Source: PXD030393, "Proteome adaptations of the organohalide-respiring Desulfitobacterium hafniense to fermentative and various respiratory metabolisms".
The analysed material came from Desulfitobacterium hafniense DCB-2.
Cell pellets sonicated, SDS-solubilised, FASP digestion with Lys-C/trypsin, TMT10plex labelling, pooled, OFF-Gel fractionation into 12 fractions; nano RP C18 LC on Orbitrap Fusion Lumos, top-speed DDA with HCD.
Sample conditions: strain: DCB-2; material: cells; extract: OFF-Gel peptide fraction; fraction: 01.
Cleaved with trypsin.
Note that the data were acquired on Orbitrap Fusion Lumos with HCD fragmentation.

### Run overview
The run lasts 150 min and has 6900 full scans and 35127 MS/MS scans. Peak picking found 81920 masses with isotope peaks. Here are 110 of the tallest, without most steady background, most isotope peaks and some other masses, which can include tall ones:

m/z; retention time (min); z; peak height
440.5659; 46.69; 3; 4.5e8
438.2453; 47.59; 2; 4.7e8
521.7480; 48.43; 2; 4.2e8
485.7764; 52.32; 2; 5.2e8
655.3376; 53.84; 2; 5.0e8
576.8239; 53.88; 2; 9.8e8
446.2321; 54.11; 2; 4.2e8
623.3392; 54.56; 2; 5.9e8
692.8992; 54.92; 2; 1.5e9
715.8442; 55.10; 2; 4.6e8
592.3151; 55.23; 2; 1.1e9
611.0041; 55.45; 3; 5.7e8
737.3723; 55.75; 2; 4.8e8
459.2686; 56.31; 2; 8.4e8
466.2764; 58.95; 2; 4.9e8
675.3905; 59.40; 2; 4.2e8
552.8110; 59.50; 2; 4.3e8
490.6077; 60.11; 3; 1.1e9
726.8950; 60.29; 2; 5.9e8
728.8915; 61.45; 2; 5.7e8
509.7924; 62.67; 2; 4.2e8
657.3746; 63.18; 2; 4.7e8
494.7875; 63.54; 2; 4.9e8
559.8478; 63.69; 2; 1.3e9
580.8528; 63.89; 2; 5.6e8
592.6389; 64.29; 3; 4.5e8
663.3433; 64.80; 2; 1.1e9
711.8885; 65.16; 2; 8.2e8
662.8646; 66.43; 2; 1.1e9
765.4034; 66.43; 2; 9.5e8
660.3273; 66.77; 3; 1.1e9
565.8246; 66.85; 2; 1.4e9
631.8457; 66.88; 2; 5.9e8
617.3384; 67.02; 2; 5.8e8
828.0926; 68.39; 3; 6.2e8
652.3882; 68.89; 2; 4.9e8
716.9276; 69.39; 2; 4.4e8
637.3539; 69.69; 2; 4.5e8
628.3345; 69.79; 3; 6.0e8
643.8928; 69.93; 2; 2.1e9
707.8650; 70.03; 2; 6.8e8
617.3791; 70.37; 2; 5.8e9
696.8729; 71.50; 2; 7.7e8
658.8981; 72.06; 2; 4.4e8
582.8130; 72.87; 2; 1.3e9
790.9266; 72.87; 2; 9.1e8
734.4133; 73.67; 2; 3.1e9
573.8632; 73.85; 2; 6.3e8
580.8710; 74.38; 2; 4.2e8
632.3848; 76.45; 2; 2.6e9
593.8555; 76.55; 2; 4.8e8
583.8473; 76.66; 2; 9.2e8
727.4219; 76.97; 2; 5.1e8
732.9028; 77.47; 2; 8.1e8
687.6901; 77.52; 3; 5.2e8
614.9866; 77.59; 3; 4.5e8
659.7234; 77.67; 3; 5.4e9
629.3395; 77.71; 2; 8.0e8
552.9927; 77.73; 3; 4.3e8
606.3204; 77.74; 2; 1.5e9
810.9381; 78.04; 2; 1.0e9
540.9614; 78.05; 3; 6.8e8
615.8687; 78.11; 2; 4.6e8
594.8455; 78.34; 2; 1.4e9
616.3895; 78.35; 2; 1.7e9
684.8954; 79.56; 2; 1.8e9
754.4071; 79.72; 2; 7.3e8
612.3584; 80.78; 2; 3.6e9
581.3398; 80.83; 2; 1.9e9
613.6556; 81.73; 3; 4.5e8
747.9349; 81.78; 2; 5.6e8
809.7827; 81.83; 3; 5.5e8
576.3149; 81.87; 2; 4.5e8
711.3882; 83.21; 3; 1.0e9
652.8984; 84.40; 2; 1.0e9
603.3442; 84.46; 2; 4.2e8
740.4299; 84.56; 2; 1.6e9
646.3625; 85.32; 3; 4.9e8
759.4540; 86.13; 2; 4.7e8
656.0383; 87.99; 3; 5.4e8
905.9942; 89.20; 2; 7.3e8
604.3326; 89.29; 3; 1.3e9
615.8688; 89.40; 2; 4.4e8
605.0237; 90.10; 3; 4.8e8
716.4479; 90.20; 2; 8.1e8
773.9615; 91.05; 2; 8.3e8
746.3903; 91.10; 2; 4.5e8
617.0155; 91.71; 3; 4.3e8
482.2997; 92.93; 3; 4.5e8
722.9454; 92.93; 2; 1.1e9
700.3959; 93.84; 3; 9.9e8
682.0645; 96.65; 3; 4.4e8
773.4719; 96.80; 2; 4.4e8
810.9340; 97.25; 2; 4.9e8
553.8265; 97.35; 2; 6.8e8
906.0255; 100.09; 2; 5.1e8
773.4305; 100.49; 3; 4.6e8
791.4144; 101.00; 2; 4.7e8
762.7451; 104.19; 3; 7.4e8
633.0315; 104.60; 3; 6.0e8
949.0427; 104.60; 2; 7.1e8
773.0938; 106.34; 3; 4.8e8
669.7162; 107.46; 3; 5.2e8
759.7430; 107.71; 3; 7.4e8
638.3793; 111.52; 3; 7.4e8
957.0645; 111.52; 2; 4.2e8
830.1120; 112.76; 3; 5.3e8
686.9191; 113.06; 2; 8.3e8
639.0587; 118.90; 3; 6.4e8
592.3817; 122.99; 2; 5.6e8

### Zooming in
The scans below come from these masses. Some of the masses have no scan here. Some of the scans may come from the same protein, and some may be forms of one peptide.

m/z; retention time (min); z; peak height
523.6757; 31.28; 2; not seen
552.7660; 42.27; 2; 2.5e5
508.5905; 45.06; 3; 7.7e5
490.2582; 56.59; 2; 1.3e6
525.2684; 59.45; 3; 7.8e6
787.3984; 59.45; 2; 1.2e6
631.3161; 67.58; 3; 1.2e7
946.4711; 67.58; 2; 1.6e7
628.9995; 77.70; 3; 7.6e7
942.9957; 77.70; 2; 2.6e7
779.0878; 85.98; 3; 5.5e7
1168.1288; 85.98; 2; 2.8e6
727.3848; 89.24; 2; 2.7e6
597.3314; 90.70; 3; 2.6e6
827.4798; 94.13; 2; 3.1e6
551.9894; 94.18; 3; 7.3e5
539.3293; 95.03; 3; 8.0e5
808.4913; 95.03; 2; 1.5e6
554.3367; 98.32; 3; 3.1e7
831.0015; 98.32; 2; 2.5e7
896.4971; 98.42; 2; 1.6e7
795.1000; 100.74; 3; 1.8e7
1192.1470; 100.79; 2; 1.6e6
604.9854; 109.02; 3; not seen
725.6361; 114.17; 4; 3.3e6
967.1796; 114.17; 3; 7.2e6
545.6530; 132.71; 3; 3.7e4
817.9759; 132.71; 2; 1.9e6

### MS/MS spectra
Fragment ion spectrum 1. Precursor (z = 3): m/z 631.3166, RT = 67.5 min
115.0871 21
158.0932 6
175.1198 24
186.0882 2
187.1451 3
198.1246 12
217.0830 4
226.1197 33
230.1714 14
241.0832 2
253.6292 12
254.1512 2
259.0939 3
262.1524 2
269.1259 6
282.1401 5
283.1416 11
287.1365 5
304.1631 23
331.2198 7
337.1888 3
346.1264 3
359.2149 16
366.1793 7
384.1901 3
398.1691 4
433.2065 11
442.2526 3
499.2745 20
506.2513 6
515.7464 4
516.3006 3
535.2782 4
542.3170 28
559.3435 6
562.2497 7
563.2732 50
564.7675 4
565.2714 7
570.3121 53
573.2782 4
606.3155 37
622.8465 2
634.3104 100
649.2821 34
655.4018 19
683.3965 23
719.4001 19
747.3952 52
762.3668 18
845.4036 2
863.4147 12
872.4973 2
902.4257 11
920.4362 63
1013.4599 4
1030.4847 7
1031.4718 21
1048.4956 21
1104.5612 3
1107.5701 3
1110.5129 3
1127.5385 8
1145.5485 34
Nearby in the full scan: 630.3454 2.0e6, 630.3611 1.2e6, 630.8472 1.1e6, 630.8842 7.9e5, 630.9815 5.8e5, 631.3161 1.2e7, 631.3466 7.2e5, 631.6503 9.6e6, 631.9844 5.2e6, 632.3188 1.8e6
Candidate: [+229.1629]-EM[+15.9949]GAIPQGTLSEEER
Estimated confidence: 99%
Could also be: none in contention
Annotated peaks: 175.12 y1 +R, 304.16 y2 +E, 433.21 y3 +E, 562.25 y4 +E, 649.28 y5 +S, 762.37 y6 +L, 863.41 y7 +T, 920.44 y8 +G, 1048.50 y9 +Q, 1145.55 y10 +P, 573.28 y10^2+, 359.21 b1 +[+229.1629]-E, 506.25 b2 +M[+15.9949], 563.27 b3 +G, 634.31 b4 +A, 747.40 b5 +I, 158.09 y1-NH3, 287.14 y2-NH3, 845.40 y7-H2O, 902.43 y8-H2O, 1030.48 y9-H2O, 1031.47 y9-NH3, 515.75 y9-H2O^2+, 1127.54 y10-H2O, 564.77 y10-NH3^2+, 442.25 b2-CH4SO, 499.27 b3-CH4SO, 570.31 b4-CH4SO, 683.40 b5-CH4SO, 331.22 a1, 535.28 a3, 606.32 a4, 719.40 a5, 186.09 internal-QG, 198.12 internal-PQ-CO, 217.08 internal-SE, 226.12 internal-PQ, 241.08 internal-EE-H2O, 259.09 internal-EE, 283.14 internal-PQG, 346.13 internal-SEE, 384.19 internal-PQGT, 230.17 intact tag

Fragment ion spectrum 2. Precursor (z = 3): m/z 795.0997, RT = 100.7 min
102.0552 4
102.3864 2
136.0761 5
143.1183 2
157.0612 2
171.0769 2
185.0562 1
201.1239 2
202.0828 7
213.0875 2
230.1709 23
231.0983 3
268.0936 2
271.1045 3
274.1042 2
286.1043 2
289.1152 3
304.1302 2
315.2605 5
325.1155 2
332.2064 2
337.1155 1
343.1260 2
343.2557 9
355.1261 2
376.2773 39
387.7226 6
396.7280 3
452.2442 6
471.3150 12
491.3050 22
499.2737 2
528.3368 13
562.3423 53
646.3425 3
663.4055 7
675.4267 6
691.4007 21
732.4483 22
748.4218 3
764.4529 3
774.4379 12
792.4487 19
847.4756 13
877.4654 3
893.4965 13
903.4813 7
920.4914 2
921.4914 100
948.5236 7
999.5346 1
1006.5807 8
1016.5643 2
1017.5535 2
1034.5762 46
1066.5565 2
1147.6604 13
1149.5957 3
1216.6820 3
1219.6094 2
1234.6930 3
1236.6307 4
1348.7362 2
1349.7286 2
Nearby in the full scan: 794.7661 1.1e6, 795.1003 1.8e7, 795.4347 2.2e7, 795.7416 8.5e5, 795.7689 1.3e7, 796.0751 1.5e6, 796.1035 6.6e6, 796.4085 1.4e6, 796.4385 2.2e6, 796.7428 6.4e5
Candidate: [+229.1629]-IQGYTEIISNSTDGIADK[+229.1629]
Estimated confidence: 99%
Could also be: none in contention
Annotated peaks: 376.28 y1 +K[+229.1629], 491.31 y2 +D, 562.34 y3 +A, 675.43 y4 +I, 732.45 y5 +G, 847.48 y6 +D, 948.52 y7 +T, 1149.60 y9 +NS, 1236.63 y10 +S, 1349.73 y11 +I, 343.26 b1 +[+229.1629]-I, 471.32 b2 +Q, 528.34 b3 +G, 691.40 b4 +Y, 792.45 b5 +T, 921.49 b6 +E, 1034.58 b7 +I, 1147.66 b8 +I, 1234.69 b9 +S, 1348.74 b10 +N, 1219.61 y10-NH3, 774.44 b5-H2O, 903.48 b6-H2O, 1016.56 b7-H2O, 1017.55 b7-NH3, 1216.68 b9-H2O, 315.26 a1, 663.41 a4, 764.45 a5, 893.50 a6, 1006.58 a7, 201.12 internal-IS, 202.08 internal-SN, 213.09 internal-TE-H2O, 231.10 internal-TE, 271.10 internal-SNS-H2O, 274.10 internal-TDG, 289.12 internal-SNS, 102.06 imm. E, 136.08 imm. Y, 230.17 intact tag

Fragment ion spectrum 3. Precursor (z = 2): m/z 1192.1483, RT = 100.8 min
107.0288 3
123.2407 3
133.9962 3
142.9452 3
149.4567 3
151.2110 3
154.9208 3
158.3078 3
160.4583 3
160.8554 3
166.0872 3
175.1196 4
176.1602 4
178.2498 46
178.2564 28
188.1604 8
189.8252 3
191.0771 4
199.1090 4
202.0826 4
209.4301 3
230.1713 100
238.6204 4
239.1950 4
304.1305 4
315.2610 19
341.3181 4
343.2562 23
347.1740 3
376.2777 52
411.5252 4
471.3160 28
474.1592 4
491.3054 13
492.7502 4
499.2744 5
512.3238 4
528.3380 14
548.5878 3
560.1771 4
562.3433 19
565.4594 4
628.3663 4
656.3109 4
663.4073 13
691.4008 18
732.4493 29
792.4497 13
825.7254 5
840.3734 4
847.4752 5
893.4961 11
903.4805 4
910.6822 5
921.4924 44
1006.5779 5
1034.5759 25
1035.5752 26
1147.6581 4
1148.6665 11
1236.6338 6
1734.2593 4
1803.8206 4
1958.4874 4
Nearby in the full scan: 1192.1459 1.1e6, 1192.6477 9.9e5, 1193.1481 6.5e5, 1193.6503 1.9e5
The same neutral mass as scan 2, at another charge and at about the same time. The peaks in common include that scan's b7, b8, y1, y2, y3, y5, y6 and y10.
Candidate: [+229.1629]-IQGYTEIISNSTDGIADK[+229.1629]
Estimated confidence: 99%
Could also be: none in contention
Annotated peaks: 376.28 y1 +K[+229.1629], 491.31 y2 +D, 562.34 y3 +A, 732.45 y5 +GI, 847.48 y6 +D, 1236.63 y10, 343.26 b1 +[+229.1629]-I, 471.32 b2 +Q, 528.34 b3 +G, 691.40 b4 +Y, 792.45 b5 +T, 921.49 b6 +E, 1034.58 b7 +I, 1147.66 b8 +I, 903.48 b6-H2O, 315.26 a1, 663.41 a4, 893.50 a6, 1006.58 a7, 202.08 internal-SN, 230.17 intact tag, 1035.58 b7 isotope

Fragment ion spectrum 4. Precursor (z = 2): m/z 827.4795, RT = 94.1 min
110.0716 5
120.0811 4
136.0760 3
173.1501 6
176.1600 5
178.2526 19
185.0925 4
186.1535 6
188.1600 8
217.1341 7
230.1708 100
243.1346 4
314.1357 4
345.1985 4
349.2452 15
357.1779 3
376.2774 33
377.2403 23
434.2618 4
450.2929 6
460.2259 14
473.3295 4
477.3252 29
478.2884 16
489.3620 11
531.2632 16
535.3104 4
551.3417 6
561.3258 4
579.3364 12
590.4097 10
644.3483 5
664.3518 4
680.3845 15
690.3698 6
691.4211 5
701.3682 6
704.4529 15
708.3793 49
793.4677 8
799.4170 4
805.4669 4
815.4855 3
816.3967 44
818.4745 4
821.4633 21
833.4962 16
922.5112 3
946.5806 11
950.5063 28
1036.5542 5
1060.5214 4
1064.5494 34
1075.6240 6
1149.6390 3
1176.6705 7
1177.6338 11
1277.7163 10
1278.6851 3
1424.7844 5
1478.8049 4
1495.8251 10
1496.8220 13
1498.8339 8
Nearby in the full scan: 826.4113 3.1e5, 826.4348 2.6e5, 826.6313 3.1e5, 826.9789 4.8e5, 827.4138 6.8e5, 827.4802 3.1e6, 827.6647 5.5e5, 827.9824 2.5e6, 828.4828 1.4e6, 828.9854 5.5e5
Candidate: [+229.1629]-FTTEIENITK[+229.1629]
Estimated confidence: 99%
Could also be: none in contention
Annotated peaks: 376.28 y1 +K[+229.1629], 477.33 y2 +T, 590.41 y3 +I, 704.45 y4 +N, 833.50 y5 +E, 946.58 y6 +I, 1075.62 y7 +E, 1176.67 y8 +T, 1277.72 y9 +T, 377.24 b1 +[+229.1629]-F, 478.29 b2 +T, 579.34 b3 +T, 708.38 b4 +E, 821.46 b5 +I, 950.51 b6 +E, 1064.55 b7 +N, 1177.63 b8 +I, 1278.69 b9 +T, 815.49 y5-H2O, 561.33 b3-H2O, 690.37 b4-H2O, 349.25 a1, 450.29 a2, 551.34 a3, 680.38 a4, 793.47 a5, 922.51 a6, 1036.55 a7, 1149.64 a8, 818.47 precursor-H2O^2+, 243.13 internal-EI, 357.18 internal-IEN, 120.08 imm. F, 230.17 intact tag

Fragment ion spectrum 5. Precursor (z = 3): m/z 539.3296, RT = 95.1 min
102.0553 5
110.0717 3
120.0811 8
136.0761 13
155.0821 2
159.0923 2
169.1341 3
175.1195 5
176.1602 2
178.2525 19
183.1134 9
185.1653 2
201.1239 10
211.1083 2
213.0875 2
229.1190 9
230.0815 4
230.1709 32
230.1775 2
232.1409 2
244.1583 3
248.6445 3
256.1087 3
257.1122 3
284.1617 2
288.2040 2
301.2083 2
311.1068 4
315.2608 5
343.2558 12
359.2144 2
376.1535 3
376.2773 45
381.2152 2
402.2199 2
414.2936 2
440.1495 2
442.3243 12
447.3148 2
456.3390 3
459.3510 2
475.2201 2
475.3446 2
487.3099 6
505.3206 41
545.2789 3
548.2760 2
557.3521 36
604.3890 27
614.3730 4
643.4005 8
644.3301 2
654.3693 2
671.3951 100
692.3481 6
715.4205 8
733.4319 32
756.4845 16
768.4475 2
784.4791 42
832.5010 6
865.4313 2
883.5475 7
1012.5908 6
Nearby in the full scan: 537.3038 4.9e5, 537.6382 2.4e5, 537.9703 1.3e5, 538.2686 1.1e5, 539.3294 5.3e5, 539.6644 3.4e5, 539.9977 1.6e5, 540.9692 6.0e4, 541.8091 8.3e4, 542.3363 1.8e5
Candidate: [+229.1629]-LVDNIVEVEK[+229.1629]
Estimated confidence: 99%
Could also be: none in contention
Annotated peaks: 376.28 y1 +K[+229.1629], 505.32 y2 +E, 604.39 y3 +V, 733.43 y4 +E, 832.50 y5 +V, 343.26 b1 +[+229.1629]-L, 442.32 b2 +V, 557.35 b3 +D, 671.40 b4 +N, 784.48 b5 +I, 883.55 b6 +V, 1012.59 b7 +E, 487.31 y2-H2O, 244.16 y2-H2O^2+, 715.42 y4-H2O, 654.37 b4-NH3, 315.26 a1, 643.40 a4, 756.48 a5, 201.12 internal-VE-CO, 211.11 internal-VE-H2O, 229.12 internal-VE, 102.06 imm. E, 230.17 intact tag

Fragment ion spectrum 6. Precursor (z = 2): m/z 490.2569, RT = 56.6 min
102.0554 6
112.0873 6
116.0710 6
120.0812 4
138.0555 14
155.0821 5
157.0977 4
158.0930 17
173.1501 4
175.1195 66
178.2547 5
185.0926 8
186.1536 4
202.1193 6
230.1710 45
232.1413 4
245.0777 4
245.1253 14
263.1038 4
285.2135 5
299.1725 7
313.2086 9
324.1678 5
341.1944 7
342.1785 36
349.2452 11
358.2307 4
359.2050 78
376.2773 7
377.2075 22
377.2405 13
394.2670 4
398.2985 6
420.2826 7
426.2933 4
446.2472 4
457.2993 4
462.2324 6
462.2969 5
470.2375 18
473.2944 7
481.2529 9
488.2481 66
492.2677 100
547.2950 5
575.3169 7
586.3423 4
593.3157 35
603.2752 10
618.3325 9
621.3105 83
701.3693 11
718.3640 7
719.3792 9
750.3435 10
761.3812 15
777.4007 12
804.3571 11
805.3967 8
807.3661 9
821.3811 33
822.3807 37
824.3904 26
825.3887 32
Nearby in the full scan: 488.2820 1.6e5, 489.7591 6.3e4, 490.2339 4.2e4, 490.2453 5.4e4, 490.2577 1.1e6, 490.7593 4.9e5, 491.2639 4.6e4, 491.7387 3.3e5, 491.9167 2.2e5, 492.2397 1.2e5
Candidate: no peptide assigned

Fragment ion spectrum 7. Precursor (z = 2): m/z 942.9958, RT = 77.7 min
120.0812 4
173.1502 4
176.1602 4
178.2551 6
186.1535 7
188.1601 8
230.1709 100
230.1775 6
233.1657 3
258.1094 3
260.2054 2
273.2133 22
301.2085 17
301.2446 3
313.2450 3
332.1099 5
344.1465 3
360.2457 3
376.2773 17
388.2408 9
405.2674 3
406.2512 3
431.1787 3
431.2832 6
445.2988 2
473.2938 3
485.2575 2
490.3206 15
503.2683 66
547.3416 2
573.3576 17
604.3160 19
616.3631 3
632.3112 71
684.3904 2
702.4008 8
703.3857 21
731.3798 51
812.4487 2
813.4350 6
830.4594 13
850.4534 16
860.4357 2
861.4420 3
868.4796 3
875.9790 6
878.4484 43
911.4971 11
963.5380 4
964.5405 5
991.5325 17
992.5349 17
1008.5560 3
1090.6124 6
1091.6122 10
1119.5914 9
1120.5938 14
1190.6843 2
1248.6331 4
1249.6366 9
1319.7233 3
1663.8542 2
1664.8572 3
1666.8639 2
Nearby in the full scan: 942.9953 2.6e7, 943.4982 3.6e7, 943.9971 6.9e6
Candidate: [+229.1629]-ASDEVFIQEM[+15.9949]NK[+229.1629]
Estimated confidence: 99%
Could also be: none in contention
Annotated peaks: 376.28 y1 +K[+229.1629], 490.32 y2 +N, 301.21 b1 +[+229.1629]-A, 388.24 b2 +S, 503.27 b3 +D, 632.31 b4 +E, 731.38 b5 +V, 878.45 b6 +F, 991.53 b7 +I, 1119.59 b8 +Q, 1248.63 b9 +E, 473.29 y2-NH3, 573.36 y3-CH4SO, 702.40 y4-CH4SO, 830.46 y5-CH4SO, 1090.61 y7-CH4SO, 485.26 b3-H2O, 860.44 b6-H2O, 273.21 a1, 360.25 a2, 604.32 a4, 703.39 a5, 850.45 a6, 963.54 a7, 258.11 internal-QE, 332.11 internal-SDE, 344.15 internal-DEV, 431.18 internal-SDEV, 120.08 imm. F, 230.17 intact tag, 964.54 a7 isotope, 992.53 b7 isotope

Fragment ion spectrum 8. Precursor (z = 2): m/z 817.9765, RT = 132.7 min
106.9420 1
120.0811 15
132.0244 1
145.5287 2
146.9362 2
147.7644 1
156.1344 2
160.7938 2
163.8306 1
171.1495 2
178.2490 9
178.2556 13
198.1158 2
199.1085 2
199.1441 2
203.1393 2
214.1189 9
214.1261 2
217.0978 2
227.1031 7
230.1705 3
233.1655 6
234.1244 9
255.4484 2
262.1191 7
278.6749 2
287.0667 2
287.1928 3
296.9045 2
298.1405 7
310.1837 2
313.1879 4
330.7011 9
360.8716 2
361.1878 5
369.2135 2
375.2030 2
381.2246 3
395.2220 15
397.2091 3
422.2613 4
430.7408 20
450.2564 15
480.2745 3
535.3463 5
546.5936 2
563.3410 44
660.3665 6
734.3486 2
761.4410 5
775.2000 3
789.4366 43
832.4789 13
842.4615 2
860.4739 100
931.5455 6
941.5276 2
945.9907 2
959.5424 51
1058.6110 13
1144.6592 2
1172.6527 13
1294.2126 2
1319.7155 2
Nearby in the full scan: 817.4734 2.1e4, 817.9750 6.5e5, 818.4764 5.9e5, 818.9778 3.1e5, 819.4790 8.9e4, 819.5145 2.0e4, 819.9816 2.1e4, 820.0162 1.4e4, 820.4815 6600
Candidate: [+229.1629]-GYLPEAVVNFIAL
Estimated confidence: 99%
Could also be: none in contention
Annotated peaks: 203.14 y2 +AL, 287.19 b1 +[+229.1629]-G, 450.26 b2 +Y, 563.34 b3 +L, 789.44 b5 +PE, 860.47 b6 +A, 959.54 b7 +V, 1058.61 b8 +V, 1172.65 b9 +N, 1319.72 b10 +F, 842.46 b6-H2O, 941.53 b7-H2O, 422.26 a2, 535.35 a3, 761.44 a5, 832.48 a6, 931.55 a7, 1144.66 a9, 171.15 internal-VV-CO, 199.11 internal-PE-CO, 199.14 internal-VV, 214.12 internal-VN, 227.10 internal-PE, 234.12 internal-NF-CO, 262.12 internal-NF, 298.14 internal-PEA, 313.19 internal-VVN, 361.19 internal-VNF, 375.20 internal-NFI, 397.21 internal-PEAV, 120.08 imm. F, 230.17 intact tag

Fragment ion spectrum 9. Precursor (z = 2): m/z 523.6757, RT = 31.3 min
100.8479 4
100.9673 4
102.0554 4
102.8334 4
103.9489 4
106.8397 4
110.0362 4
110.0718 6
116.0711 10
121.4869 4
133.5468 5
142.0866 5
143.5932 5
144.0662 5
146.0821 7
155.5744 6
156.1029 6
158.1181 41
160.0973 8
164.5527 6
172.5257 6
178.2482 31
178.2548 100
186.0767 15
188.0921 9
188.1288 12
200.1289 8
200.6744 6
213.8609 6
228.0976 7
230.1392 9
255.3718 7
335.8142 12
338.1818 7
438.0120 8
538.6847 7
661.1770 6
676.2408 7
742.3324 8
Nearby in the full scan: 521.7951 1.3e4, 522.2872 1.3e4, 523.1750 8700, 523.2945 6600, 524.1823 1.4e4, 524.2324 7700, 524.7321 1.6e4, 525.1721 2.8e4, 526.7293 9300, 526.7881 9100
Candidate: unknown

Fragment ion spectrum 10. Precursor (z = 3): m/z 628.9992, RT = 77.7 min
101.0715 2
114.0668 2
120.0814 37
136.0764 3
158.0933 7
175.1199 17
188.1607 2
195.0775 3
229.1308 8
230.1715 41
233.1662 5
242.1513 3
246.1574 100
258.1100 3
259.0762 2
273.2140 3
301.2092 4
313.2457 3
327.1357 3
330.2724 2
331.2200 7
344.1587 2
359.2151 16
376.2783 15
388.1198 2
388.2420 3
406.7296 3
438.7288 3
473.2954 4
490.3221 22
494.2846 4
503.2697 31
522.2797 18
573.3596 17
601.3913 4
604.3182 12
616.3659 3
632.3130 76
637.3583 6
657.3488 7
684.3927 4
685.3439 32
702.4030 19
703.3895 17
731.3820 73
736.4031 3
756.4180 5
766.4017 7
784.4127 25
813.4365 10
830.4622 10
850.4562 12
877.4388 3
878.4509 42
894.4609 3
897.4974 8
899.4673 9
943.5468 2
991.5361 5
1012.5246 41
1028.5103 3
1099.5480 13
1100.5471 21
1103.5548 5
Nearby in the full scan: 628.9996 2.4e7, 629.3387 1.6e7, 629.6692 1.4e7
The same neutral mass as scan 7, in a different charge state and at about the same time. The peaks in common include scan 7's b2, b3, b4, b5, b6, b7, y1 and y2.
Candidate: [+229.1629]-ASDEVFIQEM[+15.9949]NK[+229.1629]
Estimated confidence: 99%
Could also be: none in contention
Annotated peaks: 376.28 y1 +K[+229.1629], 490.32 y2 +N, 637.36 y3 +M[+15.9949], 766.40 y4 +E, 894.46 y5 +Q, 301.21 b1 +[+229.1629]-A, 388.24 b2 +S, 503.27 b3 +D, 632.31 b4 +E, 731.38 b5 +V, 878.45 b6 +F, 991.54 b7 +I, 473.30 y2-NH3, 573.36 y3-CH4SO, 702.40 y4-CH4SO, 830.46 y5-CH4SO, 877.44 y5-NH3, 438.73 y5-H2O^2+, 943.55 y6-CH4SO, 273.21 a1, 604.32 a4, 703.39 a5, 850.46 a6, 101.07 imm. Q, 120.08 imm. F, 230.17 intact tag
Likely co-fragmented peptide: [+229.1629]-EYYVLDAR/2 at m/z 629.34, with 175.12 y1, 246.16 y2, 522.28 b2, 685.34 b3, 736.40 y6, 784.41 b4, 897.50 b5, 899.47 y7, 1012.52 b6

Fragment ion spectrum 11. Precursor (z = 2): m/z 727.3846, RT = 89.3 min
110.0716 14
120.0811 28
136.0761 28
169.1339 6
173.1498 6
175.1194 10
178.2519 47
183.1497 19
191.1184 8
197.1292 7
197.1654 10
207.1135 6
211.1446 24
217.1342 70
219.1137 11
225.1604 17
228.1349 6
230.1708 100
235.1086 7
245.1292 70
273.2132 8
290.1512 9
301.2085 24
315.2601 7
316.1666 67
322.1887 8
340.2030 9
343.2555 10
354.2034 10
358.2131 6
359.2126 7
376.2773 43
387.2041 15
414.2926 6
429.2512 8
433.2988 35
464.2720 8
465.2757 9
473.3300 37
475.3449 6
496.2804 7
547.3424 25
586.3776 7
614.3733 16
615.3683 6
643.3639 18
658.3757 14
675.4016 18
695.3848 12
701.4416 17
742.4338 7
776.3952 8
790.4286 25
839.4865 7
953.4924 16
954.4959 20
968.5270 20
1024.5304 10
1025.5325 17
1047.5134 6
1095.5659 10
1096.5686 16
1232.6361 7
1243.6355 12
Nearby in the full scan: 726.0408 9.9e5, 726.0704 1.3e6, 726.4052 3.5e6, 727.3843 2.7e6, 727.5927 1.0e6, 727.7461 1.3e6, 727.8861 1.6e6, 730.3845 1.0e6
Candidate: [+229.1629]-IVGDM[+15.9949]LEEFR
Estimated confidence: 50%
Could also be: none in contention
Annotated peaks: 175.12 y1 +R, 322.19 y2 +F, 343.26 b1 +[+229.1629]-I, 614.37 b4 +VGD, 776.40 y6-CH4SO, 1047.51 y9-CH4SO, 315.26 a1, 586.38 a4, 695.38 precursor-CH4SO^2+, 120.08 imm. F, 230.17 intact tag

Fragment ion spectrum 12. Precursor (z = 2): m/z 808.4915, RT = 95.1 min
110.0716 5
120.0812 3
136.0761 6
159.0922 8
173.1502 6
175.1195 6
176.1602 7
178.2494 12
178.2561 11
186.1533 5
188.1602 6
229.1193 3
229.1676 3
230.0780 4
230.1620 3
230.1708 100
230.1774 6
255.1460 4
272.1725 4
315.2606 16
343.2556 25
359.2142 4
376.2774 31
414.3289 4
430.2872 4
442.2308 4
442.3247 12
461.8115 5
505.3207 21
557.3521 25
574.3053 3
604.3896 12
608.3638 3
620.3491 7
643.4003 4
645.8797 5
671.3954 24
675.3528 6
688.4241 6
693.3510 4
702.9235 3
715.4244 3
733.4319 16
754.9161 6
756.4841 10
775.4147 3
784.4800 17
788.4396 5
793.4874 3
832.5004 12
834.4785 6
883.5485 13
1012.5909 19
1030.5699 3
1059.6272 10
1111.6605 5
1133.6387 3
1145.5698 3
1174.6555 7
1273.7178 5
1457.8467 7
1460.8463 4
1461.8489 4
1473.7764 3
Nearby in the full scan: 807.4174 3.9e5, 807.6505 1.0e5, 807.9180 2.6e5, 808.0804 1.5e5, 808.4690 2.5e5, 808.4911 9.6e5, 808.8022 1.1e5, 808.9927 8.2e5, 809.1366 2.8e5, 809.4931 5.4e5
The same neutral mass as scan 5, at another charge and at about the same time. Recurring here: that scan's b5, b6, b7, y1, y2, y3, y4 and y5.
Candidate: [+229.1629]-LVDNIVEVEK[+229.1629]
Estimated confidence: 99%
Could also be: none in contention
Annotated peaks: 376.28 y1 +K[+229.1629], 505.32 y2 +E, 604.39 y3 +V, 733.43 y4 +E, 832.50 y5 +V, 1059.63 y7 +NI, 1174.66 y8 +D, 1273.72 y9 +V, 343.26 b1 +[+229.1629]-L, 442.32 b2 +V, 557.35 b3 +D, 671.40 b4 +N, 784.48 b5 +I, 883.55 b6 +V, 1012.59 b7 +E, 1111.66 b8 +V, 715.42 y4-H2O, 315.26 a1, 414.33 a2, 643.40 a4, 756.48 a5, 229.12 internal-VE, 230.08 internal-DN, 442.23 internal-VDNI, 230.17 intact tag
Likely co-fragmented peptide: [+229.1629]-EGASTITM[+15.9949]QLANNAFIENPR/3 at m/z 808.08, with 175.12 y1, 272.17 y2, 574.31 b4, 675.35 b5, 775.41 y6, 788.44 b6, 1145.57 y10

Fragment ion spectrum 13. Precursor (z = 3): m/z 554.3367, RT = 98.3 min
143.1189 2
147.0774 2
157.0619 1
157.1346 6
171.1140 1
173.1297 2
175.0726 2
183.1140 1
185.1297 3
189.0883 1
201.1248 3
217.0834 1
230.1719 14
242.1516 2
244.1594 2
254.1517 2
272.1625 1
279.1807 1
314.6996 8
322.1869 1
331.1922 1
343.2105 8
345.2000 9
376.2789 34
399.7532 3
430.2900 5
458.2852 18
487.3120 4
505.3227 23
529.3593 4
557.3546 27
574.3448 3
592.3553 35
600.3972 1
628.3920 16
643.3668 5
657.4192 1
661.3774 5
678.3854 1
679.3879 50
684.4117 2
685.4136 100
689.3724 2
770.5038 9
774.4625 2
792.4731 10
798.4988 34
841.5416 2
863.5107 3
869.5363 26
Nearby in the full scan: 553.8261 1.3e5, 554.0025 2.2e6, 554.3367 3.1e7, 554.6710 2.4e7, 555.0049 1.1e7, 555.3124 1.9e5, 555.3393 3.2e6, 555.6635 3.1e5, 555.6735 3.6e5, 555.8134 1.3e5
Candidate: [+229.1629]-DLVAGLALSSEK[+229.1629]
Estimated confidence: 99%
Could also be: none in contention
Annotated peaks: 376.28 y1 +K[+229.1629], 505.32 y2 +E, 592.36 y3 +S, 679.39 y4 +S, 792.47 y5 +L, 863.51 y6 +A, 345.20 b1 +[+229.1629]-D, 458.29 b2 +L, 557.35 b3 +V, 628.39 b4 +A, 685.41 b5 +G, 798.50 b6 +L, 869.54 b7 +A, 487.31 y2-H2O, 244.16 y2-H2O^2+, 574.34 y3-H2O, 661.38 y4-H2O, 331.19 y4-H2O^2+, 774.46 y5-H2O, 430.29 a2, 529.36 a3, 600.40 a4, 657.42 a5, 770.50 a6, 841.54 a7, 143.12 internal-VA-CO, 147.08 internal-SS-CO, 157.06 internal-SS-H2O, 157.13 internal-LA-CO, 171.11 internal-VA, 173.13 internal-LS-CO, 175.07 internal-SS, 183.11 internal-LS-H2O, 185.13 internal-LA, 189.09 internal-SE-CO, 201.12 internal-LS, 217.08 internal-SE, 242.15 internal-AGL, 254.15 internal-ALS-H2O, 272.16 internal-ALS, 230.17 intact tag

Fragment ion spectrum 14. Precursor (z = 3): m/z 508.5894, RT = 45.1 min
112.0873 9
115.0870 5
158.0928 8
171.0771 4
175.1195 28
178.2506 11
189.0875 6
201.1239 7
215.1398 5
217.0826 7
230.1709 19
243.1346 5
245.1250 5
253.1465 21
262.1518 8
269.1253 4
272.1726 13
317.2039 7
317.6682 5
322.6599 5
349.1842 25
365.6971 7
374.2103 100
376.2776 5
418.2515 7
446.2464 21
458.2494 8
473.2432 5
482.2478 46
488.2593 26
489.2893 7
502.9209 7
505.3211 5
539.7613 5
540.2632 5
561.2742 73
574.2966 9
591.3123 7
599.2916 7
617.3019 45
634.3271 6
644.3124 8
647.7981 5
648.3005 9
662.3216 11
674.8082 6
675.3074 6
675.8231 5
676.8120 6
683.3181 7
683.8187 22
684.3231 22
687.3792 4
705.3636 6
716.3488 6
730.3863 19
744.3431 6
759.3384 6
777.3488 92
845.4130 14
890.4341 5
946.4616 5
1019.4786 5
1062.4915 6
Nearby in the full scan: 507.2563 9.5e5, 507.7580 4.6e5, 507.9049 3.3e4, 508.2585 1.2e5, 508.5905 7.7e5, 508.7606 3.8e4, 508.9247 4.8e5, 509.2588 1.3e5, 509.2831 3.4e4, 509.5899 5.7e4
Candidate: [+229.1629]-SEDTDLERSSR
Estimated confidence: 99%
Could also be: none in contention
Annotated peaks: 175.12 y1 +R, 262.15 y2 +S, 349.18 y3 +S, 253.15 y4^2+ +R, 634.33 y5 +E, 317.67 y5^2+, 374.21 y6^2+ +L, 482.25 y8^2+ +TD, 539.76 y9^2+ +D, 317.20 b1 +[+229.1629]-S, 446.25 b2 +E, 561.27 b3 +D, 662.32 b4 +T, 777.35 b5 +D, 890.43 b6 +L, 1019.48 b7 +E, 158.09 y1-NH3, 245.13 y2-NH3, 488.26 y4-NH3, 617.30 y5-NH3, 730.39 y6-NH3, 365.70 y6-NH3^2+, 845.41 y7-NH3, 946.46 y8-NH3, 473.24 y8-H2O^2+, 644.31 b4-H2O, 759.34 b5-H2O, 418.25 a2, 189.09 internal-DT-CO, 215.14 internal-LE-CO, 217.08 internal-DT, 243.13 internal-LE, 112.09 imm. R-NH3, 230.17 intact tag, 540.26 y9^2+ isotope

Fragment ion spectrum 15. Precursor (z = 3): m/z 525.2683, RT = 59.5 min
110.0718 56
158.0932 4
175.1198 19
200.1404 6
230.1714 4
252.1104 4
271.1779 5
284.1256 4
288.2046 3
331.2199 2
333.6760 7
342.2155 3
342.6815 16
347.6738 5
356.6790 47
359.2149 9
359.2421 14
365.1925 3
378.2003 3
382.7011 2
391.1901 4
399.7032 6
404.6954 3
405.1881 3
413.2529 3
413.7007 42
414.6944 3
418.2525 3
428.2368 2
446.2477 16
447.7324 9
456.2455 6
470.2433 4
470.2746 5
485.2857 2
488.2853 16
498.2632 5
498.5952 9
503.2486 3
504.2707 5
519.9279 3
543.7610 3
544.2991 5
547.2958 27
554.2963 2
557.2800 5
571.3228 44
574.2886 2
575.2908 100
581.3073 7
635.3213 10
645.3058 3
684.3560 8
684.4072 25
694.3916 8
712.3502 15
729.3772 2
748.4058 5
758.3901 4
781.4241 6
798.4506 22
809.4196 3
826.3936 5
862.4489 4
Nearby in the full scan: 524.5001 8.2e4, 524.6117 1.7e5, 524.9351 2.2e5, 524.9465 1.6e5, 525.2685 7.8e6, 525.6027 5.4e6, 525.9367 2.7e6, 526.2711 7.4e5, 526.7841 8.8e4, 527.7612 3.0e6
Candidate: [+229.1629]-ESEHNIM[+15.9949]EALR
Estimated confidence: 99%
Could also be: none in contention
Annotated peaks: 175.12 y1 +R, 288.20 y2 +L, 359.24 y3 +A, 488.29 y4 +E, 635.32 y5 +M[+15.9949], 748.41 y6 +I, 862.45 y7 +N, 359.21 b1 +[+229.1629]-E, 446.25 b2 +S, 575.29 b3 +E, 712.35 b4 +H, 356.68 b4^2+, 826.39 b5 +N, 413.70 b5^2+, 470.24 b6^2+ +I, 543.76 b7^2+ +M[+15.9949], 158.09 y1-NH3, 271.18 y2-NH3, 342.22 y3-NH3, 470.27 y4-H2O, 571.32 y5-CH4SO, 684.41 y6-CH4SO, 798.45 y7-CH4SO, 428.24 b2-H2O, 557.28 b3-H2O, 347.67 b4-H2O^2+, 404.70 b5-H2O^2+, 405.19 b5-NH3^2+, 331.22 a1, 418.25 a2, 547.30 a3, 684.36 a4, 252.11 internal-HN, 365.19 internal-HNI, 110.07 imm. H, 230.17 intact tag

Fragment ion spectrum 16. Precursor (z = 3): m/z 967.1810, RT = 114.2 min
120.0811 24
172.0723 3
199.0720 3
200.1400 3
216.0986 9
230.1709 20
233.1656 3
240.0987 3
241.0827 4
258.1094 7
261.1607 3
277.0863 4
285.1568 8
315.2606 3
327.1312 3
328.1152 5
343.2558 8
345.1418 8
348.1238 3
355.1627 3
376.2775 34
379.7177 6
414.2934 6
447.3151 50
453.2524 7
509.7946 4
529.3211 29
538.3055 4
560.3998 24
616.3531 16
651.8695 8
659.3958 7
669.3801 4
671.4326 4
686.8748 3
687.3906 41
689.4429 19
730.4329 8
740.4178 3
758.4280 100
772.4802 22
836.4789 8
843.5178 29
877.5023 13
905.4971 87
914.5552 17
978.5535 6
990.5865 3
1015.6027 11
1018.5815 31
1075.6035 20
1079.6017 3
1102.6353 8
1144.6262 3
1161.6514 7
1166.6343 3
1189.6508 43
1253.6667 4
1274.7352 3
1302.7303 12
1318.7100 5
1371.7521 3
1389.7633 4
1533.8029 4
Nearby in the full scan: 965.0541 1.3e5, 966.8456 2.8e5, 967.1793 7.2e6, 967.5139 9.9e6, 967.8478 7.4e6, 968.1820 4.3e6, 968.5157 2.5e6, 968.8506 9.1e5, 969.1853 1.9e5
Candidate: [+229.1629]-LADSAAFLGNISQESSTAAM[+15.9949]EIAK[+229.1629]
Estimated confidence: 99%
Could also be: none in contention
Annotated peaks: 376.28 y1 +K[+229.1629], 447.32 y2 +A, 560.40 y3 +I, 689.44 y4 +E, 836.48 y5 +M[+15.9949], 978.55 y7 +AA, 1079.60 y8 +T, 1166.63 y9 +S, 1253.67 y10 +S, 343.26 b1 +[+229.1629]-L, 414.29 b2 +A, 529.32 b3 +D, 616.35 b4 +S, 687.39 b5 +A, 758.43 b6 +A, 905.50 b7 +F, 1018.58 b8 +L, 1075.60 b9 +G, 1189.65 b10 +N, 1302.73 b11 +I, 1389.76 b12 +S, 671.43 y4-H2O, 772.48 y5-CH4SO, 843.52 y6-CH4SO, 914.56 y7-CH4SO, 1015.60 y8-CH4SO, 1102.64 y9-CH4SO, 1318.71 y11-CH4SO, 1533.80 y13-CH4SO, 669.38 b5-H2O, 740.42 b6-H2O, 1371.75 b12-H2O, 315.26 a1, 659.40 a5, 730.43 a6, 877.50 a7, 990.59 a8, 1161.65 a10, 1274.74 a11, 172.07 internal-GN, 216.10 internal-SQ, 233.17 internal-FL-CO, 240.10 internal-QE-H2O, 258.11 internal-QE, 261.16 internal-FL, 277.09 internal-M[+15.9949]E, 285.16 internal-LGN, 327.13 internal-SQE-H2O, 345.14 internal-SQE, 348.12 internal-AM[+15.9949]E, 120.08 imm. F, 230.17 intact tag

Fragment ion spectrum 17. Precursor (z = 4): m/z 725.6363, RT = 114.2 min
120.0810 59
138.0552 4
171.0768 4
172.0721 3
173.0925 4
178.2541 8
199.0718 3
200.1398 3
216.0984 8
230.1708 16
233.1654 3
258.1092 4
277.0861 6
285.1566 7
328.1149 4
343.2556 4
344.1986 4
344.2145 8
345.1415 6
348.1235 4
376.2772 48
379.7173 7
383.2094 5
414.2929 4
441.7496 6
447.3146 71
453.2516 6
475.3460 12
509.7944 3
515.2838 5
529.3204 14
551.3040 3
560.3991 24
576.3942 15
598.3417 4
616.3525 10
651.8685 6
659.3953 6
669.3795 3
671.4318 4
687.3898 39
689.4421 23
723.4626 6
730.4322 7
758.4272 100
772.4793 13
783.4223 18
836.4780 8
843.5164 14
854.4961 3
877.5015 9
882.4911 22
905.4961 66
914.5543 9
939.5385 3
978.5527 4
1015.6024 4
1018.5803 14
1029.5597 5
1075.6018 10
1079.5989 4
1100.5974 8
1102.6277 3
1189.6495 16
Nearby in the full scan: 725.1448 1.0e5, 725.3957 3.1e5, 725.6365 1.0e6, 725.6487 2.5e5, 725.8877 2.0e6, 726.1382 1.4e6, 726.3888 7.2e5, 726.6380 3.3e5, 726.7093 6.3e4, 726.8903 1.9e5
The same neutral mass as scan 16, at another charge and at about the same time. Shared peaks include that scan's b10, y1, y2, y3, y4, y5, y7 and y8.
Candidate: [+229.1629]-LADSAAFLGNISQESSTAAM[+15.9949]EIAK[+229.1629]
Estimated confidence: 99%
Could also be: none in contention
Annotated peaks: 376.28 y1 +K[+229.1629], 447.31 y2 +A, 560.40 y3 +I, 689.44 y4 +E, 836.48 y5 +M[+15.9949], 978.55 y7 +AA, 1079.60 y8 +T, 343.26 b1 +[+229.1629]-L, 414.29 b2 +A, 529.32 b3 +D, 616.35 b4 +S, 687.39 b5 +A, 758.43 b6 +A, 905.50 b7 +F, 1018.58 b8 +L, 1075.60 b9 +G, 1189.65 b10 +N, 671.43 y4-H2O, 772.48 y5-CH4SO, 843.52 y6-CH4SO, 914.55 y7-CH4SO, 1015.60 y8-CH4SO, 1102.63 y9-CH4SO, 598.34 b4-H2O, 669.38 b5-H2O, 659.40 a5, 730.43 a6, 877.50 a7, 172.07 internal-GN, 173.09 internal-TA, 216.10 internal-SQ, 258.11 internal-QE, 277.09 internal-M[+15.9949]E, 285.16 internal-LGN, 345.14 internal-SQE, 348.12 internal-AM[+15.9949]E, 120.08 imm. F, 230.17 intact tag
Likely co-fragmented peptide: [+229.1629]-NPPSTGVFALESVTATSADTFTVK[+229.1629]/4 at m/z 725.40, with 475.35 y2, 576.39 y3, 723.46 y4, 783.42 b6, 882.49 b7, 939.54 y6, 1029.56 b8, 1100.60 b9

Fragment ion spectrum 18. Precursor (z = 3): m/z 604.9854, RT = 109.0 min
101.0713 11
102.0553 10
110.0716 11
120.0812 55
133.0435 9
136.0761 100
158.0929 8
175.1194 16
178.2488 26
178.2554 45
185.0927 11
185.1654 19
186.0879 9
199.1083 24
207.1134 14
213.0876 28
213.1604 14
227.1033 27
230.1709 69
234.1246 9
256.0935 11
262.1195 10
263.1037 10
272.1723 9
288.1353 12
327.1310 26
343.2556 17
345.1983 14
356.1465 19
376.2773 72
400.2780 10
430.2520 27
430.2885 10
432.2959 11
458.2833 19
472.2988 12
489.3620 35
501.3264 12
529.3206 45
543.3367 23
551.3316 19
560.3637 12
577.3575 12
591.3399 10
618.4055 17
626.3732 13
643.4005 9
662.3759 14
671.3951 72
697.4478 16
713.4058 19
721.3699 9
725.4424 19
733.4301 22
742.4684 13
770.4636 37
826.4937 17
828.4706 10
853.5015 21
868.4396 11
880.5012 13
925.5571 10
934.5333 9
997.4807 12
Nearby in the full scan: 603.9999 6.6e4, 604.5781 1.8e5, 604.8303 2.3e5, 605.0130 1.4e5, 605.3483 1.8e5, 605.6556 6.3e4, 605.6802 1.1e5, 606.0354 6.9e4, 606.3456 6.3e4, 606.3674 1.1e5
Candidate: no confident match
A peptide near this m/z would explain some peaks: [+229.1629]-AEIQVYFDELK[+229.1629]/3 at m/z 605.01, with 376.28 y1, 430.25 b2, 489.36 y2, 543.34 b3, 618.41 y3, 671.40 b4, 733.43 y4, 770.46 b5, 880.50 y5

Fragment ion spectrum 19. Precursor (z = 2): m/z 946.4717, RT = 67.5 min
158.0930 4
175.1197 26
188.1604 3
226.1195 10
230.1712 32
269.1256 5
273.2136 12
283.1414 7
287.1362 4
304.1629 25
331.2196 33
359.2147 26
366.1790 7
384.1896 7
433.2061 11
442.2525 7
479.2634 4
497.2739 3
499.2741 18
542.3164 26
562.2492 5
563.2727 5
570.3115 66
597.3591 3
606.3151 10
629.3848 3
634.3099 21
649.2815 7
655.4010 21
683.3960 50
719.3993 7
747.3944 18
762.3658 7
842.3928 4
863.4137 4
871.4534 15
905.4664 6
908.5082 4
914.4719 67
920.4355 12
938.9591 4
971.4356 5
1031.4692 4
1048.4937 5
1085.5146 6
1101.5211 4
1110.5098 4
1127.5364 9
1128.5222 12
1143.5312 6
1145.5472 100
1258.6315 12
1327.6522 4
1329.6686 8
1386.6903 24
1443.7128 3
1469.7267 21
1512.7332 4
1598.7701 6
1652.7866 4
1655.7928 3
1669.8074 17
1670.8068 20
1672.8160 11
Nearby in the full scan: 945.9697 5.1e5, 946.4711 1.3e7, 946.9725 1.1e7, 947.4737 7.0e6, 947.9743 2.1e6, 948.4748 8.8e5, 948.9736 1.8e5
The same neutral mass as scan 1, at another charge and at about the same time. Shared peaks include scan 1's y3, y4, y5, y6, y7, y8, y9 and y10.
Candidate: [+229.1629]-EM[+15.9949]GAIPQGTLSEEER
Estimated confidence: 99%
Could also be: none in contention
Annotated peaks: 175.12 y1 +R, 304.16 y2 +E, 433.21 y3 +E, 562.25 y4 +E, 649.28 y5 +S, 762.37 y6 +L, 863.41 y7 +T, 920.44 y8 +G, 1048.49 y9 +Q, 1145.55 y10 +P, 1258.63 y11 +I, 1329.67 y12 +A, 1386.69 y13 +G, 359.21 b1 +[+229.1629]-E, 563.27 b3 +M[+15.9949]G, 634.31 b4 +A, 747.39 b5 +I, 158.09 y1-NH3, 287.14 y2-NH3, 1031.47 y9-NH3, 1127.54 y10-H2O, 1128.52 y10-NH3, 1469.73 y14-CH4SO, 442.25 b2-CH4SO, 499.27 b3-CH4SO, 570.31 b4-CH4SO, 683.40 b5-CH4SO, 908.51 b7-CH4SO, 331.22 a1, 606.32 a4, 719.40 a5, 914.47 precursor-CH4SO^2+, 226.12 internal-PQ, 283.14 internal-PQG, 384.19 internal-PQGT, 497.27 internal-PQGTL, 230.17 intact tag

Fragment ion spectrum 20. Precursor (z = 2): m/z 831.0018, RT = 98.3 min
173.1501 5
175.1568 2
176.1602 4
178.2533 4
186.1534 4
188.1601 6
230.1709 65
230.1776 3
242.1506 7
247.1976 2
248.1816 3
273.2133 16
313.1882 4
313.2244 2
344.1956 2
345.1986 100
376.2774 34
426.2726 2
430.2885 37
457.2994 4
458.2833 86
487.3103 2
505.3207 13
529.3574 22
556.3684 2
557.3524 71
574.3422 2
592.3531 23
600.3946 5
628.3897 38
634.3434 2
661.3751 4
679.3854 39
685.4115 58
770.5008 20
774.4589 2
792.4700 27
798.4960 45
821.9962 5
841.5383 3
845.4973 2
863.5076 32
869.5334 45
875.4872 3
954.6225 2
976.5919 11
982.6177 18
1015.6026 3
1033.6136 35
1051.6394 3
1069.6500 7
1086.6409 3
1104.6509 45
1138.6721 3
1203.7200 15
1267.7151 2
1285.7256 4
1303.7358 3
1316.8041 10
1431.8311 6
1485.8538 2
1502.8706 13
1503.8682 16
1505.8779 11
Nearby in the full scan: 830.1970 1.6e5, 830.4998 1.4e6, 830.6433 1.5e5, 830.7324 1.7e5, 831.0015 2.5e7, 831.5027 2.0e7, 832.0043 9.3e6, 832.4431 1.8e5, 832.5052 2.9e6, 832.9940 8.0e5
Same neutral mass as scan 13, at another charge and at about the same time. Recurring here: scan 13's b6, b7, y1, y2, y3, y4, y5 and y6.
Candidate: [+229.1629]-DLVAGLALSSEK[+229.1629]
Estimated confidence: 99%
Could also be: none in contention
Annotated peaks: 376.28 y1 +K[+229.1629], 505.32 y2 +E, 592.35 y3 +S, 679.39 y4 +S, 792.47 y5 +L, 863.51 y6 +A, 976.59 y7 +L, 1033.61 y8 +G, 1104.65 y9 +A, 1203.72 y10 +V, 1316.80 y11 +L, 345.20 b1 +[+229.1629]-D, 458.28 b2 +L, 557.35 b3 +V, 628.39 b4 +A, 685.41 b5 +G, 798.50 b6 +L, 869.53 b7 +A, 982.62 b8 +L, 1069.65 b9 +S, 1285.73 b11 +SE, 487.31 y2-H2O, 574.34 y3-H2O, 661.38 y4-H2O, 774.46 y5-H2O, 845.50 y6-H2O, 1015.60 y8-H2O, 1086.64 y9-H2O, 1051.64 b9-H2O, 1138.67 b10-H2O, 1267.72 b11-H2O, 430.29 a2, 529.36 a3, 600.39 a4, 770.50 a6, 841.54 a7, 954.62 a8, 822.00 precursor-H2O^2+, 242.15 internal-AGL, 313.19 internal-AGLA, 230.17 intact tag

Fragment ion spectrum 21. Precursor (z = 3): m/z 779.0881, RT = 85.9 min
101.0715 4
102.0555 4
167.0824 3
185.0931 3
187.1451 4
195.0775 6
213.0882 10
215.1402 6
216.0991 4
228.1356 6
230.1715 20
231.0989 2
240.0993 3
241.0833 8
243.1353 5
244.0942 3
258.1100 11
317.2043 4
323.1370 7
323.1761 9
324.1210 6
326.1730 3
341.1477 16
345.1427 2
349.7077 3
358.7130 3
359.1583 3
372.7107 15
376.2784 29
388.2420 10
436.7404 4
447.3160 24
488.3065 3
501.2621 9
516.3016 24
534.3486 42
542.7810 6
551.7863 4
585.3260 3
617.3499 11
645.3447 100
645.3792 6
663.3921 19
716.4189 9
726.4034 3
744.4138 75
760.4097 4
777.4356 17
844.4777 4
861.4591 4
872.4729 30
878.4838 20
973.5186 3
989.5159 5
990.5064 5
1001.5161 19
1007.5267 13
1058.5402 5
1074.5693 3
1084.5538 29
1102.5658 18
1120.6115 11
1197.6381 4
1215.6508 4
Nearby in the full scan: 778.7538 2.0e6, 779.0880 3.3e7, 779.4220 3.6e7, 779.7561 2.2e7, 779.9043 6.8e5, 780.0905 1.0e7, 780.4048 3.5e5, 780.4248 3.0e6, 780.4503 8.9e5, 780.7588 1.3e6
Candidate: [+229.1629]-SAQEVQETILETNESAK[+229.1629]
Estimated confidence: 99%
Could also be: none in contention
Annotated peaks: 376.28 y1 +K[+229.1629], 447.32 y2 +A, 534.35 y3 +S, 663.39 y4 +E, 777.44 y5 +N, 878.48 y6 +T, 1007.53 y7 +E, 1120.61 y8 +L, 617.35 y9^2+ +I, 317.20 b1 +[+229.1629]-S, 388.24 b2 +A, 516.30 b3 +Q, 645.34 b4 +E, 744.41 b5 +V, 872.47 b6 +Q, 1001.52 b7 +E, 1102.57 b8 +T, 1215.65 b9 +I, 645.38 y4-H2O, 760.41 y5-NH3, 861.46 y6-NH3, 989.52 y7-H2O, 990.51 y7-NH3, 726.40 b5-H2O, 1084.55 b8-H2O, 1197.64 b9-H2O, 488.31 a3, 716.42 a5, 844.48 a6, 973.52 a7, 1074.57 a8, 187.15 internal-TI-CO, 213.09 internal-ET-H2O, 215.14 internal-TI, 216.10 internal-TN, 228.14 internal-VQ, 231.10 internal-ET, 240.10 internal-QE-H2O, 243.14 internal-LE, 244.09 internal-NE, 258.11 internal-QE, 341.15 internal-QET-H2O, 345.14 internal-ETN, 359.16 internal-QET, 101.07 imm. Q, 102.06 imm. E, 230.17 intact tag

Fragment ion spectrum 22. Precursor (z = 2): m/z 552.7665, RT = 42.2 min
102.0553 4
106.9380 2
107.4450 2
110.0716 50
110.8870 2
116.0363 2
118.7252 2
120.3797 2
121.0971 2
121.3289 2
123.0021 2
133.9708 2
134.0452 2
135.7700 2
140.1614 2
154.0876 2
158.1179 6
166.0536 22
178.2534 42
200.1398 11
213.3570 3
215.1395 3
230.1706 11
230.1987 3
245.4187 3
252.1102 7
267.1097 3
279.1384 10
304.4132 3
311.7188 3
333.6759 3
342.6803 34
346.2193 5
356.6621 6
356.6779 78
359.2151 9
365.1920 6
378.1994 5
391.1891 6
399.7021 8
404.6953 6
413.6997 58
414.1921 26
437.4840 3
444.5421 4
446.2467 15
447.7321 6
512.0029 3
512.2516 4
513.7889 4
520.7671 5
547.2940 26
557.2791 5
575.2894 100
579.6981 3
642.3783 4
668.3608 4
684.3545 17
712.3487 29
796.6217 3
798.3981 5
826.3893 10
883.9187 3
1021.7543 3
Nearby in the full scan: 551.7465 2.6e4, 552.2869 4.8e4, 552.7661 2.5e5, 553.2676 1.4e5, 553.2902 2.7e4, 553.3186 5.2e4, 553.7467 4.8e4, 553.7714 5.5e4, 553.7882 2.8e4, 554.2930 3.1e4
Against scan 15, the neutral mass is about 469.26 Da lighter. The peaks in common include scan 15's b1, b2, b3, b4, b4^2+, b5 and b5^2+. Shifted by that mass: scan 15's y5 to 166.05 (y1 here), y6 to 279.14 (y2 here).
Candidate: [+229.1629]-ESEHNIM[+15.9949]
Estimated confidence: 95%
Could also be: none in contention
Annotated peaks: 166.05 y1 +M[+15.9949], 279.14 y2 +I, 359.22 b1 +[+229.1629]-E, 446.25 b2 +S, 575.29 b3 +E, 712.35 b4 +H, 356.68 b4^2+, 826.39 b5 +N, 413.70 b5^2+, 215.14 y2-CH4SO, 557.28 b3-H2O, 404.70 b5-H2O^2+, 547.29 a3, 684.35 a4, 798.40 a5, 520.77 precursor-CH4SO^2+, 252.11 internal-HN, 267.11 internal-EH, 365.19 internal-HNI, 102.06 imm. E, 110.07 imm. H, 230.17 intact tag

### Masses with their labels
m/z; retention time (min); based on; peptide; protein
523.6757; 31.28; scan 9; not assigned; -
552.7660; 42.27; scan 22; [+229.1629]-ESEHNIM[+15.9949]; gltX
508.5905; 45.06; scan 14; [+229.1629]-SEDTDLERSSR; gltX
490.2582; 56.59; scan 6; not assigned; -
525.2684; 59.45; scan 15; [+229.1629]-ESEHNIM[+15.9949]EALR; gltX
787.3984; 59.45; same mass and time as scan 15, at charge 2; [+229.1629]-ESEHNIM[+15.9949]EALR; gltX
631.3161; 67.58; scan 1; [+229.1629]-EM[+15.9949]GAIPQGTLSEEER; gltX
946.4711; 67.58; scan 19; [+229.1629]-EM[+15.9949]GAIPQGTLSEEER; gltX
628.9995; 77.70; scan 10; [+229.1629]-ASDEVFIQEM[+15.9949]NK[+229.1629]; Methyl-accepting chemotaxis sensory transducer (B8G0T2)
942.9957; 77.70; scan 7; [+229.1629]-ASDEVFIQEM[+15.9949]NK[+229.1629]; Methyl-accepting chemotaxis sensory transducer (B8G0T2)
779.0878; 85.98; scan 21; [+229.1629]-SAQEVQETILETNESAK[+229.1629]; Methyl-accepting chemotaxis sensory transducer (B8G0T2)
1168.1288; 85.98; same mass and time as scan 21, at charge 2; [+229.1629]-SAQEVQETILETNESAK[+229.1629]; Methyl-accepting chemotaxis sensory transducer (B8G0T2)
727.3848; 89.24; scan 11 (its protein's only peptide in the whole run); [+229.1629]-IVGDM[+15.9949]LEEFR (only a guess); Purine nucleoside phosphorylase (B8FT45), if the peptide is right (rests on one peptide)
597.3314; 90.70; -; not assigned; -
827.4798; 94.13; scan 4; [+229.1629]-FTTEIENITK[+229.1629]; Methyl-accepting chemotaxis sensory transducer (B8G0T2)
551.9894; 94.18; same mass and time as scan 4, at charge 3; [+229.1629]-FTTEIENITK[+229.1629]; Methyl-accepting chemotaxis sensory transducer (B8G0T2)
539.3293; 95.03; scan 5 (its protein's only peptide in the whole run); [+229.1629]-LVDNIVEVEK[+229.1629]; Transcriptional regulator, TetR family (B8G1K0) (rests on one peptide)
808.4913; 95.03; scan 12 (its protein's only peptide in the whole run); [+229.1629]-LVDNIVEVEK[+229.1629]; Transcriptional regulator, TetR family (B8G1K0) (rests on one peptide)
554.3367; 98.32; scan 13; [+229.1629]-DLVAGLALSSEK[+229.1629]; Methyl-accepting chemotaxis sensory transducer (B8G0T2)
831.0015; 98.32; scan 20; [+229.1629]-DLVAGLALSSEK[+229.1629]; Methyl-accepting chemotaxis sensory transducer (B8G0T2)
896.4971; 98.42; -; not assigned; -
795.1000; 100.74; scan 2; [+229.1629]-IQGYTEIISNSTDGIADK[+229.1629]; Methyl-accepting chemotaxis sensory transducer (B8G0T2)
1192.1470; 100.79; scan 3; [+229.1629]-IQGYTEIISNSTDGIADK[+229.1629]; Methyl-accepting chemotaxis sensory transducer (B8G0T2)
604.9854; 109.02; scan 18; not assigned; -
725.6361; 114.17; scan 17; [+229.1629]-LADSAAFLGNISQESSTAAM[+15.9949]EIAK[+229.1629]; Methyl-accepting chemotaxis sensory transducer (B8G0T2)
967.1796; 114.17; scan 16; [+229.1629]-LADSAAFLGNISQESSTAAM[+15.9949]EIAK[+229.1629]; Methyl-accepting chemotaxis sensory transducer (B8G0T2)
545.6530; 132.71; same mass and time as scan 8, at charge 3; [+229.1629]-GYLPEAVVNFIAL; gltX
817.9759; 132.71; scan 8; [+229.1629]-GYLPEAVVNFIAL; gltX

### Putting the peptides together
- Scans 1, 8, 14, 15, 19 and 22: 5 peptides of Glutamate--tRNA ligase (gltX, Q250Q8). These scans cover residues 40-61, 266-278 and 342-356 of its 488 residues.
- Scans 2, 3, 4, 7, 10, 13, 16, 17, 20 and 21: 6 peptides of Methyl-accepting chemotaxis sensory transducer (Dhaf_0283, B8G0T2). These scans cover residues 95-106, 232-267, 338-354, 408-417 and 461-478 of its 541 residues.